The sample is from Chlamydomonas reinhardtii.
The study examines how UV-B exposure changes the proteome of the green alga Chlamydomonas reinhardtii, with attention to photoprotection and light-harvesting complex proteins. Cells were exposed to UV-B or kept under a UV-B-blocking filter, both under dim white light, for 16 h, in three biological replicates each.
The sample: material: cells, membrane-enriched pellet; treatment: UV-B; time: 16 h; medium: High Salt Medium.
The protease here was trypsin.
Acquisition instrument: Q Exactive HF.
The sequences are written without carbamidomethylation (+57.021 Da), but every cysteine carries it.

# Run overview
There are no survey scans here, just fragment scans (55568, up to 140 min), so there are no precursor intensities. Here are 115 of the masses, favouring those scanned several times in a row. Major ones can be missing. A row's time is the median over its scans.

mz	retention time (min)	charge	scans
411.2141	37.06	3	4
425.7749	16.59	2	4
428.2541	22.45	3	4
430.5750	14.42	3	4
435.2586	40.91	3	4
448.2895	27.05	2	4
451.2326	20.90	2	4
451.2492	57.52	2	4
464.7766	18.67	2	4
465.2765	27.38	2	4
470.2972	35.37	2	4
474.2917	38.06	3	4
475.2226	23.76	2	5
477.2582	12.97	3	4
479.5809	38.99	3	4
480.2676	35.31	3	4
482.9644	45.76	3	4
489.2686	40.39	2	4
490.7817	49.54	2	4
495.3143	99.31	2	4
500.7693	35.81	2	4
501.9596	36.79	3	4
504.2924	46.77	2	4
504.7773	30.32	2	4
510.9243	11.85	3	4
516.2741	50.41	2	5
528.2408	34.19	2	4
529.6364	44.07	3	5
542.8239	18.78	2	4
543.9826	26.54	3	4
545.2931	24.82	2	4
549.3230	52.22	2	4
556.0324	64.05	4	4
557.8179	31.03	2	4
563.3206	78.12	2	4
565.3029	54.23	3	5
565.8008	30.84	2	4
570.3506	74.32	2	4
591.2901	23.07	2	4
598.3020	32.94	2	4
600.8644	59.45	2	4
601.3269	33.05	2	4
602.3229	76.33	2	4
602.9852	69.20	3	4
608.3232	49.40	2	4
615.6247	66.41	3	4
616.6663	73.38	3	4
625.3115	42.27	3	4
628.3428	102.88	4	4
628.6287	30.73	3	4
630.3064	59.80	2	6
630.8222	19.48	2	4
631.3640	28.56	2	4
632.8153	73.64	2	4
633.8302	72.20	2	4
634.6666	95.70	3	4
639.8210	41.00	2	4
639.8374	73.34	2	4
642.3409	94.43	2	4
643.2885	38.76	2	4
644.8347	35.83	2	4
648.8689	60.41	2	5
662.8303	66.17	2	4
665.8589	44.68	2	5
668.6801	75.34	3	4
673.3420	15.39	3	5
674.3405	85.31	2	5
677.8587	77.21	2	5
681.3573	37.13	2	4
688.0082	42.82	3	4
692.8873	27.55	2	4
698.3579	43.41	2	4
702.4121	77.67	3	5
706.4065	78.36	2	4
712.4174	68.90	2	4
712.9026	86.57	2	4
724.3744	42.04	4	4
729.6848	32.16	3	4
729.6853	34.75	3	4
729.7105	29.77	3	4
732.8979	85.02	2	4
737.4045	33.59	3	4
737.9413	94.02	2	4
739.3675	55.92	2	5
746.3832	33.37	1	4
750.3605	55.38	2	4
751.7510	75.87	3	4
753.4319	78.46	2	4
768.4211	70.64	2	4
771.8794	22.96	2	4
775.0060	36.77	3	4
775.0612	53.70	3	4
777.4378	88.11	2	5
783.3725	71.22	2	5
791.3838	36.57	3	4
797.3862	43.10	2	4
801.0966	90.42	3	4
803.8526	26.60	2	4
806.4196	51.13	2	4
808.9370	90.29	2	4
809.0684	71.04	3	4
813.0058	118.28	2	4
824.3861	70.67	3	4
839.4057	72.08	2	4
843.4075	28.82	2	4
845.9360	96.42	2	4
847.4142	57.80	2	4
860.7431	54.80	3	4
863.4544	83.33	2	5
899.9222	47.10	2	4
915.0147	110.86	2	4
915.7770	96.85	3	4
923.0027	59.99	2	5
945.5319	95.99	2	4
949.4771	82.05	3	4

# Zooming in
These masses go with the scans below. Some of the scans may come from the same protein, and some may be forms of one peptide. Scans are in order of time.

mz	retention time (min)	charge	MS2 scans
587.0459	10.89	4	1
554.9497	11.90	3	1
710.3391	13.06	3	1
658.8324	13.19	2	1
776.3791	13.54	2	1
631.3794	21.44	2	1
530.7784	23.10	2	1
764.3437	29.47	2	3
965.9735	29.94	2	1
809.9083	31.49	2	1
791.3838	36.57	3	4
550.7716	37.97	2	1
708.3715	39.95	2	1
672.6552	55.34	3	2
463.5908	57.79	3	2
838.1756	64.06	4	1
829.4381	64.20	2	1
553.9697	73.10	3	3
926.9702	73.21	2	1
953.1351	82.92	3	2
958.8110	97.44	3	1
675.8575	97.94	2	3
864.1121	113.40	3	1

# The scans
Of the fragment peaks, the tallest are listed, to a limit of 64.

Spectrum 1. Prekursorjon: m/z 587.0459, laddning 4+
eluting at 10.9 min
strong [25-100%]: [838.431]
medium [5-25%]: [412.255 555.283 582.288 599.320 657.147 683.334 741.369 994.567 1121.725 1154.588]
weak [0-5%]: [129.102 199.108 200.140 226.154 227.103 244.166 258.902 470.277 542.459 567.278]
Best hit: AKQAAEPKEEAQPEPEEAPAPK, 90%
Annotated peaks:
244.17: y2
412.26: y4
741.37: y7
838.43: y8
200.14: b2
470.28: b5
599.32: b6
129.10: y1-H2O
226.15: y2-H2O
582.29: b6-NH3
199.11: internal EP-CO
227.10: internal EP
683.33: internal PKEEAQ

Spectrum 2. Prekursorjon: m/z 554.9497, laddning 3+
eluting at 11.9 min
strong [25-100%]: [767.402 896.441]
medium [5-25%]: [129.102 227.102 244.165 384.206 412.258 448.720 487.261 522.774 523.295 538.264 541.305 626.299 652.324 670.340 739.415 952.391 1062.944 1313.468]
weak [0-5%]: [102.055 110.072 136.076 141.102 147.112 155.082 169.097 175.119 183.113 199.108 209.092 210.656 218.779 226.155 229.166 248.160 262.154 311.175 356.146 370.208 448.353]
Best hit: no peptide assigned

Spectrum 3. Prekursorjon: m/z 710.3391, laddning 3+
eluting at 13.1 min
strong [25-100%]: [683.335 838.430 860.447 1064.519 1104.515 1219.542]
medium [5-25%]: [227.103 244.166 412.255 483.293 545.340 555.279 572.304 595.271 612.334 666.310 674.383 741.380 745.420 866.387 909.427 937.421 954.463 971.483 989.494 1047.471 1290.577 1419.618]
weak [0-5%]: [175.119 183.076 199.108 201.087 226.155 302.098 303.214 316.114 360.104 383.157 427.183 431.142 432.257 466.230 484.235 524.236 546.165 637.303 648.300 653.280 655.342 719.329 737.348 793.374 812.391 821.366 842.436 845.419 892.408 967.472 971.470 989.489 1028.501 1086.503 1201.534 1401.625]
Relative to scan 1, this peptide measures about 216.16 Da lighter. Shared peaks include scan 1's y2, y4, y7 and y8. Shifted by that mass: scan 1's b6 to 383.16 (b4 here).
Best hit: [Gln->pyro-Glu]-QAAEPKEEAQPEPEEAPAPK, 99%
Annotated peaks:
244.17: y2
412.26: y4
483.29: y5
612.33: y6
741.38: y7
838.43: y8
967.47: y9
1064.52: y10
183.08: b2
383.16: b4
737.35: b7
866.39: b8
937.42: b9
226.16: y2-H2O
719.33: b7-H2O
1047.47: b10-H2O
524.24: b10-H2O++
909.43: a9
427.18: internal PEEA
555.28: internal PKEEA
595.27: internal PEEAPA
653.28: internal PEPEEA
683.34: internal PKEEAQ

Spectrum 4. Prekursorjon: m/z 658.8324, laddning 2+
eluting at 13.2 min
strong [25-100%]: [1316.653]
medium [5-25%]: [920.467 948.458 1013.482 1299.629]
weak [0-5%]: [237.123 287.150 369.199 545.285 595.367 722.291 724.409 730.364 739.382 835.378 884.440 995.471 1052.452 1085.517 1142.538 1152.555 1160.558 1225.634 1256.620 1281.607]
Best hit: FRECELIHGR, 99%
Annotated peaks:
369.20: y3
595.37: y5
724.41: y6
884.44: y7
1013.48: y8
722.29: b5
835.38: b6
948.46: b7
1085.52: b8
1142.54: b9
995.47: y8-H2O
1152.56: y9-NH3
287.15: b2-NH3
920.47: a7
1316.65: precursor

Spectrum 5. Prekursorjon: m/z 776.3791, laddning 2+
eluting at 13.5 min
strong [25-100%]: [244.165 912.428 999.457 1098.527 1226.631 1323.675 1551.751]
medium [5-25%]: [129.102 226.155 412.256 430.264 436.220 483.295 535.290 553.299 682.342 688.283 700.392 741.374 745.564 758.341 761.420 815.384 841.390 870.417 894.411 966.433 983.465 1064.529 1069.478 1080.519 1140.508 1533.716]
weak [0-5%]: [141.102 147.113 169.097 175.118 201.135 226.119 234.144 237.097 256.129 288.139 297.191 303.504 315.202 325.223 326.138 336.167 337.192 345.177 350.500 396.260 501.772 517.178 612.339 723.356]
Best hit: [Formyl]-EAPKVEEEEAPAPK, 85% / none of these, 15%
Annotated peaks:
147.11: y1
244.17: y2
315.20: y3
412.26: y4
483.30: y5
612.34: y6
741.37: y7
870.42: y8
999.46: y9
1098.53: y10
1226.63: y11
1323.68: y12
326.14: b3
553.30: b5
682.34: b6
1069.48: b9
1140.51: b10
129.10: y1-H2O
226.16: y2-H2O
297.19: y3-H2O
723.36: y7-H2O
1080.52: y10-H2O
436.22: b4-H2O
535.29: b5-H2O
1551.75: precursor
141.10: internal AP-CO
169.10: internal AP
325.22: internal PKV
396.26: internal APKV
517.18: internal EEEE

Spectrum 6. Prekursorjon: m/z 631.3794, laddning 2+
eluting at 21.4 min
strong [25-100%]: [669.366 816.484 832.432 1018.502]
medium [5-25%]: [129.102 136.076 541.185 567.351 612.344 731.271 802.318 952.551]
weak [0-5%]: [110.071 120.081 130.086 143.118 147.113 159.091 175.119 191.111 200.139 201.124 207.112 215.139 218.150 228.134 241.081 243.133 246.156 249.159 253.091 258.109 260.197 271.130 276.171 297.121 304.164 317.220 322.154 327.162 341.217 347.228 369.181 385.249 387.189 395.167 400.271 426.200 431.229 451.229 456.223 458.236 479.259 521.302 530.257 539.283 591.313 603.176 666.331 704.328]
Best hit: VAFKPTSTIGIK, 90%
Annotated peaks:
147.11: y1
260.20: y2
317.22: y3
816.48: y8
129.10: y1-H2O
130.09: y1-NH3
143.12: a2
387.19: internal PTST
120.08: imm F

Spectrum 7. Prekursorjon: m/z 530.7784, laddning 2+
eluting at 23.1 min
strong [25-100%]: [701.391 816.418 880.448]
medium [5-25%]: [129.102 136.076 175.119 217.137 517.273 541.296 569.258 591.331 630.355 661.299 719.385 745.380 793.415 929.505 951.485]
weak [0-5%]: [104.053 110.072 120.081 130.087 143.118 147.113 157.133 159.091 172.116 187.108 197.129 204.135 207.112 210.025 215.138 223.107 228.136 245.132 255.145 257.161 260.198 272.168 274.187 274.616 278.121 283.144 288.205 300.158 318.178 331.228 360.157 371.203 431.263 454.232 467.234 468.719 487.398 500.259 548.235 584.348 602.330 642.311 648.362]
Best hit: MIDAINEVR, 99%
Annotated peaks:
175.12: y1
274.19: y2
517.27: y4
630.36: y5
701.39: y6
816.42: y7
929.51: y8
245.13: b2
360.16: b3
257.16: y2-NH3
217.14: a2
228.14: internal IN
104.05: imm M

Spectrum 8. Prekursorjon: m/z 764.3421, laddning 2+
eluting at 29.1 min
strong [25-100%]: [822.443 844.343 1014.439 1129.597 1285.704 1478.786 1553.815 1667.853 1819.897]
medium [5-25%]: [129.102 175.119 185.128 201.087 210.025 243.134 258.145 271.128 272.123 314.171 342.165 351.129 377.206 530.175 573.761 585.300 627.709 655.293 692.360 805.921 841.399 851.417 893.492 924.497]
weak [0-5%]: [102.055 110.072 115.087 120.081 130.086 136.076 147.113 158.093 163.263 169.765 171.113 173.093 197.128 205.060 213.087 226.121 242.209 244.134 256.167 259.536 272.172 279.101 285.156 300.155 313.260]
Best hit: no confident match

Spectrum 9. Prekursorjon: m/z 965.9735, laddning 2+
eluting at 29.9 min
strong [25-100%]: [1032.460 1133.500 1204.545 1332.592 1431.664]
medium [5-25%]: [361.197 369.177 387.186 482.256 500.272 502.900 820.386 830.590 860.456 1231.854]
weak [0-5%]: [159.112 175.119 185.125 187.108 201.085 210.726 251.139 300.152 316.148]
Best hit: SVEAIVQATPDEVSSENR, 99%
Annotated peaks:
175.12: y1
820.39: y7
1032.46: y9
1133.50: y10
1204.55: y11
1332.59: y12
1431.66: y13
187.11: b2
316.15: b3
387.19: b4
500.27: b5
369.18: b4-H2O
482.26: b5-H2O
159.11: a2
201.09: internal EA

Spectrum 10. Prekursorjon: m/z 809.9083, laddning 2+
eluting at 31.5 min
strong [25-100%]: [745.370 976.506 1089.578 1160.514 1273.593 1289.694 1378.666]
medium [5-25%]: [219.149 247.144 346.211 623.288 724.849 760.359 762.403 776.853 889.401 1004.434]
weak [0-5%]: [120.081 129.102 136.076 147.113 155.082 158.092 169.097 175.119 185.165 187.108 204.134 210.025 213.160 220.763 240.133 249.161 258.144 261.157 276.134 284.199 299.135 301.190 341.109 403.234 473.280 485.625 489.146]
Best hit: FVVIGVDENDQNAAK, 99%
Annotated peaks:
147.11: y1
403.23: y4
760.36: y7
889.40: y8
1004.43: y9
1160.51: y11
1273.59: y12
247.14: b2
346.21: b3
129.10: y1-H2O
219.15: a2
185.17: internal VI-CO
213.16: internal VI
120.08: imm F

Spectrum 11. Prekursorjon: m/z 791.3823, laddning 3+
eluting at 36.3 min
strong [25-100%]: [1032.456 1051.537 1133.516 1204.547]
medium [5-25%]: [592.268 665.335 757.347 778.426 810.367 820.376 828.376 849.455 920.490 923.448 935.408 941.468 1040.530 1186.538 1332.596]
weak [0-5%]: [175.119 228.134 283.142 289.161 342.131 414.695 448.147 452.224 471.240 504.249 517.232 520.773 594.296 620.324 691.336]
Relative to scan 9, the neutral mass is about 441.19 Da heavier. Recurring here: scan 9's y1, y7, y9, y10, y11 and y12. Moved by the same mass: that scan's b3 to 757.35 (b7 here), b4 to 828.38 (b8 here), b5 to 941.47 (b9 here).
Best hit: [Formyl]-NNKGSVEAIVQATPDEVSSENR, 85% / none of these, 15%
Annotated peaks:
175.12: y1
289.16: y2
592.27: y5
691.34: y6
820.38: y7
935.41: y8
1032.46: y9
1133.52: y10
1204.55: y11
1332.60: y12
757.35: b7
828.38: b8
414.70: b8++
941.47: b9
471.24: b9++
1040.53: b10
520.77: b10++
620.32: b12++
1186.54: y11-H2O
810.37: b8-H2O
923.45: b9-H2O
228.13: internal VQ
342.13: internal PDE

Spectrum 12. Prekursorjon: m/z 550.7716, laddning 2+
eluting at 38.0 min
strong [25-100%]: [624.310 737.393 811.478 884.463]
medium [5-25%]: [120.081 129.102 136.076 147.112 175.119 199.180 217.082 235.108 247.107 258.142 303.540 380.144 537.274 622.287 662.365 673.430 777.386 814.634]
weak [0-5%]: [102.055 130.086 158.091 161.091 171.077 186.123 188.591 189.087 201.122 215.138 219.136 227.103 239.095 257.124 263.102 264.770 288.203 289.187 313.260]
Best hit: TDFISFNTR, 99%
Annotated peaks:
175.12: y1
537.27: y4
624.31: y5
737.39: y6
884.46: y7
217.08: b2
158.09: y1-NH3
189.09: a2
201.12: internal IS
235.11: internal SF
263.10: internal DF
120.08: imm F

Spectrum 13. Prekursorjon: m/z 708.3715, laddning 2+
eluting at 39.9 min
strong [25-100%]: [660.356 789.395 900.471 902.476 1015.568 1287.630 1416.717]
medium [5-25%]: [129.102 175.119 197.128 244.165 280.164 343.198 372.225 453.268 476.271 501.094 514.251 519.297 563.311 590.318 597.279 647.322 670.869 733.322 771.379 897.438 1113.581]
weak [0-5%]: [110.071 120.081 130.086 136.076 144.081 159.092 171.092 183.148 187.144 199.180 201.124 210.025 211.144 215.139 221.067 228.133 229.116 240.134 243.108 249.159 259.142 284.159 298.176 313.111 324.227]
Best hit: KTGTGFSFAFGAPK, 90%
Annotated peaks:
244.17: y2
372.23: y4
519.30: y5
590.32: y6
1287.63: y13
897.44: b9
129.10: y1-H2O
130.09: y1-NH3
298.18: y3-NH3
514.25: b10-NH3++
120.08: imm F

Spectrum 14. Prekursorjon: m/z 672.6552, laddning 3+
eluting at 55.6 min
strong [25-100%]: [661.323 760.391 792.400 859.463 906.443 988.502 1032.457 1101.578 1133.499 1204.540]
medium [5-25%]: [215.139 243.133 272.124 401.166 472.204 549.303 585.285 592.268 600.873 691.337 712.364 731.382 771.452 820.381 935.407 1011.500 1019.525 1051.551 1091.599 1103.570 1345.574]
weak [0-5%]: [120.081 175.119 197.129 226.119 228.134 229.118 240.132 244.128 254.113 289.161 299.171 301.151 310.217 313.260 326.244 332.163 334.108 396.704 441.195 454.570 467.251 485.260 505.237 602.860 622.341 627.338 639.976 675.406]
Against scan 11, this peptide measures about 356.18 Da lighter. Recurring here: scan 11's y2, y5, y6, y7, y8, y9, y10 and y11. Moved by the same mass: that scan's b7 to 401.17 (b4 here), b8 to 472.20 (b5 here), b9 to 585.29 (b6 here).
Best hit: [Formyl]-GSVEAIVQATPDEVSSENR, 80% / none of these, 20%
Annotated peaks:
175.12: y1
289.16: y2
505.24: y4
592.27: y5
691.34: y6
820.38: y7
935.41: y8
1032.46: y9
1133.50: y10
1204.54: y11
272.12: b3
401.17: b4
472.20: b5
585.29: b6
254.11: b3-H2O
244.13: a3
299.17: internal VQA
301.15: internal QAT
441.20: internal PDEV

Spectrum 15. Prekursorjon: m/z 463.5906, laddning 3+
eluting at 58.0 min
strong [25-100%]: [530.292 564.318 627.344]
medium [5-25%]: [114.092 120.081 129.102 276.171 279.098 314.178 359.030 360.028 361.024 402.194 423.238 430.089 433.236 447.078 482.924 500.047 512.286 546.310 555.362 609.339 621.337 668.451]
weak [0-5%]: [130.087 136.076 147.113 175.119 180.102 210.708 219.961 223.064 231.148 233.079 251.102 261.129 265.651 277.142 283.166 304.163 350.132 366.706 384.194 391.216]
Best hit: [Acetyl]-VFKFPTPPGTQK, 90%
Annotated peaks:
147.11: y1
433.24: y4
530.29: y5
265.65: y5++
627.34: y6
314.18: y6++
564.32: b4
129.10: y1-H2O
130.09: y1-NH3
180.10: y3-NH3++
512.29: y5-H2O
609.34: y6-H2O
546.31: b4-H2O
114.09: a1
276.17: internal FK
423.24: internal FKF
120.08: imm F

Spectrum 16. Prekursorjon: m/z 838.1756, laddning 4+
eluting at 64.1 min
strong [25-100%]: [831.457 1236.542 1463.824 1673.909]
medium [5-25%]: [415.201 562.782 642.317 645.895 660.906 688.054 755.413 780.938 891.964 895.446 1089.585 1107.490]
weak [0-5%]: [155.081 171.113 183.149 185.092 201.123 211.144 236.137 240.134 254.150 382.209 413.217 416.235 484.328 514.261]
Best hit: AYGTDKVEDGAEPGPYVQIGTLGSIPSTQLASK, 60% / none of these, 40%
Annotated peaks:
831.46: y8
416.24: y8++
1107.49: b11
1236.54: b12
201.12: y4-NH3++
155.08: internal PG
171.11: internal IG
183.15: internal IP-CO
185.09: internal PS
211.14: internal IP

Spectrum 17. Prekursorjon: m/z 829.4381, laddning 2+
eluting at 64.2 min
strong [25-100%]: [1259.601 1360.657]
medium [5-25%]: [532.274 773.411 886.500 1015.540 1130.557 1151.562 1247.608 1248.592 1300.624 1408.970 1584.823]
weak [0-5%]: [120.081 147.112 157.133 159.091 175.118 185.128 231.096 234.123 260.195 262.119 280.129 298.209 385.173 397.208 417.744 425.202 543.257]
Best hit: LAITEDEIQLELDR, 99%
Annotated peaks:
175.12: y1
532.27: y4
773.41: y6
886.50: y7
1015.54: y8
1130.56: y9
1259.60: y10
1360.66: y11
185.13: b2
298.21: b3
157.13: a2
231.10: internal TE

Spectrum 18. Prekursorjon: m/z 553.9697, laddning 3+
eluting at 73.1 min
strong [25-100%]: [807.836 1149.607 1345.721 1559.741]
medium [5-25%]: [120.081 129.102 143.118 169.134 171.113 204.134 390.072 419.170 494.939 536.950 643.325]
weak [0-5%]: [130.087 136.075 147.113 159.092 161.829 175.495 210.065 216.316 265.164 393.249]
Best hit: GLGSPVFDKLEAELGK, 90%
Annotated peaks:
147.11: y1
204.13: y2
1149.61: y10
1345.72: y12
171.11: b2
129.10: y1-H2O
130.09: y1-NH3
143.12: a2
120.08: imm F

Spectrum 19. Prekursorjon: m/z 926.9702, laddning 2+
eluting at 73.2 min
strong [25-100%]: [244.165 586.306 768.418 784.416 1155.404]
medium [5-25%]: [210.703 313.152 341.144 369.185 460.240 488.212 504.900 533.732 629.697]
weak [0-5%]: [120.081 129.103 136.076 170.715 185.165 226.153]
Best hit: [Gln->pyro-Glu]-QTGAFAEQAVVPAPAAWR, 60% / none of these, 40%
Annotated peaks:
768.42: y7
341.14: b4
488.21: b5
313.15: a4
120.08: imm F

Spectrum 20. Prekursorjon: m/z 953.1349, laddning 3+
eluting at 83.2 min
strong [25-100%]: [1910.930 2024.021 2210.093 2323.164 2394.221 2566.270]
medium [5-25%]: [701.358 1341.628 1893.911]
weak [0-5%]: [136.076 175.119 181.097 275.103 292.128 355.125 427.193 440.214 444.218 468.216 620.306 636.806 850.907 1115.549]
Best hit: YQGDALWLPNTTRPEWLDGSLPGDR, 90%
Annotated peaks:
175.12: y1
444.22: y4
701.36: y7
1115.55: y10
1341.63: y12
1910.93: y17
2024.02: y18
2210.09: y19
2323.16: y20
2394.22: y21
2566.27: y23
292.13: b2
427.19: y4-NH3
1893.91: y17-NH3
275.10: b2-NH3
136.08: imm Y

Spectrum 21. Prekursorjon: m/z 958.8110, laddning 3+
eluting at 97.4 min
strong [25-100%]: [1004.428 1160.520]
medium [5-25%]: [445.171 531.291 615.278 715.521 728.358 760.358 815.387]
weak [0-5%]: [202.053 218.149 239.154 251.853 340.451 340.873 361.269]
Best hit: [Formyl]-GFDPLGLSKPSEFVVIGVDENDQNAAK, 40% / none of these, 60%
Annotated peaks:
218.15: y2
531.29: y5
760.36: y7
1004.43: y9
1160.52: y11
445.17: b4
615.28: b6
728.36: b7
815.39: b8

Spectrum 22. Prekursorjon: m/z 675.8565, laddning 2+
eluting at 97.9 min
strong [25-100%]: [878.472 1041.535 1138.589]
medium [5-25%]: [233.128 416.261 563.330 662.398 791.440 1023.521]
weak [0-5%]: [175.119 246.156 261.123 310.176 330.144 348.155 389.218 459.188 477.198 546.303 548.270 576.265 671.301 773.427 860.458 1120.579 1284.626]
Best hit: [Formyl]-LAPYSEVFGLAR, 90%
Annotated peaks:
175.12: y1
246.16: y2
416.26: y4
563.33: y5
662.40: y6
791.44: y7
878.47: y8
1041.54: y9
1138.59: y10
310.18: b3
546.30: y5-NH3
773.43: y7-H2O
860.46: y8-H2O
1023.52: y9-H2O
1120.58: y10-H2O
671.30: b6-H2O
233.13: internal PY-CO
261.12: internal PY
330.14: internal PYS-H2O
348.16: internal PYS
389.22: internal FGLA
477.20: internal PYSE
576.27: internal PYSEV

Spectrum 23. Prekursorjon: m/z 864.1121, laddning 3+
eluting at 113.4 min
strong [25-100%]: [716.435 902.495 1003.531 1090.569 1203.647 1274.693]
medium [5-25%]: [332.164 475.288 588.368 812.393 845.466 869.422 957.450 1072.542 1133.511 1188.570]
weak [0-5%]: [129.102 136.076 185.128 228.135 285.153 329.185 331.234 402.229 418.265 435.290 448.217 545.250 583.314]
Best hit: LAM[Oxidation]VSFFGYGVQALSTGEGALGSLAK, 99%
Annotated peaks:
331.23: y3
418.27: y4
475.29: y5
588.37: y6
716.44: y8
845.47: y9
902.50: y10
1003.53: y11
1090.57: y12
1203.65: y13
1274.69: y14
185.13: b2
332.16: b3
812.39: b7
869.42: b8
1188.57: b11
129.10: y1-H2O
228.14: internal VQ
285.15: internal GVQ
448.22: internal YGVQ
136.08: imm Y

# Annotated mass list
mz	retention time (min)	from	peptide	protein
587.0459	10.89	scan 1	AKQAAEPKEEAQPEPEEAPAPK	Uncharacterized protein (A0A2K3E0L8)
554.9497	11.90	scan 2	not assigned	-
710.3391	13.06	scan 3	[Gln->pyro-Glu]-QAAEPKEEAQPEPEEAPAPK	Uncharacterized protein (A0A2K3E0L8)
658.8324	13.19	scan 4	FRECELIHGR	Lhcb4
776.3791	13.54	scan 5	[Formyl]-EAPKVEEEEAPAPK	Uncharacterized protein (A0A2K3E0L8)
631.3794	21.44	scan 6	VAFKPTSTIGIK	Chorismate synthase (A0A2K3DVB7)
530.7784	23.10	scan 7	MIDAINEVR	Chorismate synthase (A0A2K3DVB7)
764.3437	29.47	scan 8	not assigned	-
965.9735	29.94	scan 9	SVEAIVQATPDEVSSENR	Lhcb4
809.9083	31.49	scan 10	FVVIGVDENDQNAAK	Lhcb4
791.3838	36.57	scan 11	[Formyl]-NNKGSVEAIVQATPDEVSSENR	Lhcb4
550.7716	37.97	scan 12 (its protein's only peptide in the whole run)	TDFISFNTR	Uncharacterized protein (A8JH76) (rests on one peptide)
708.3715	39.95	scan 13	KTGTGFSFAFGAPK	Uncharacterized protein (A0A2K3E0L8)
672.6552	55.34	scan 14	[Formyl]-GSVEAIVQATPDEVSSENR (uncertain)	Lhcb4, if the peptide is right
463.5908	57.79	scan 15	[Acetyl]-VFKFPTPPGTQK	Lhcb4
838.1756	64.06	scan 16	AYGTDKVEDGAEPGPYVQIGTLGSIPSTQLASK (uncertain)	Uncharacterized protein (A0A2K3E0L8), if the peptide is right
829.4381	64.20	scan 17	LAITEDEIQLELDR	Chorismate synthase (A0A2K3DVB7)
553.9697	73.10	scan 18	GLGSPVFDKLEAELGK	Chorismate synthase (A0A2K3DVB7)
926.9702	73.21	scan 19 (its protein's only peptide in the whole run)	[Gln->pyro-Glu]-QTGAFAEQAVVPAPAAWR (uncertain)	Enoyl reductase (ER) domain-containing protein (A0A2K3CVJ6), if the peptide is right (rests on one peptide)
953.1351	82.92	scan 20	YQGDALWLPNTTRPEWLDGSLPGDR	Lhcb4
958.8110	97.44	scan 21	[Formyl]-GFDPLGLSKPSEFVVIGVDENDQNAAK (only a guess)	Lhcb4, if the peptide is right
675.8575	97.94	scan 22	[Formyl]-LAPYSEVFGLAR	Lhcb4
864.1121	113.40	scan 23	LAM[Oxidation]VSFFGYGVQALSTGEGALGSLAK	Lhcb4

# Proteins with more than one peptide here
- Scans 1, 3, 5 and 13: 4 peptides of Uncharacterized protein (CHLRE_02g081250v5, A0A2K3E0L8). These scans cover residues 363-398 and 583-596 of its 763 residues. Scan 16 may belong here too.
- Scans 4, 9, 10, 11, 15, 20, 22 and 23: 8 peptides of Chlorophyll a-b binding protein CP29 (Lhcb4, Q93WD2). These scans cover residues 2-13, 47-71, 84-142 and 244-269 of its 280 residues. Scans 14 and 21 may belong here too.
- Scans 6, 7, 17 and 18: 4 peptides of Chorismate synthase (CHLRE_03g145747v5, A0A2K3DVB7). These scans cover residues 62-75, 221-229, 249-264 and 327-338 of its 411 residues.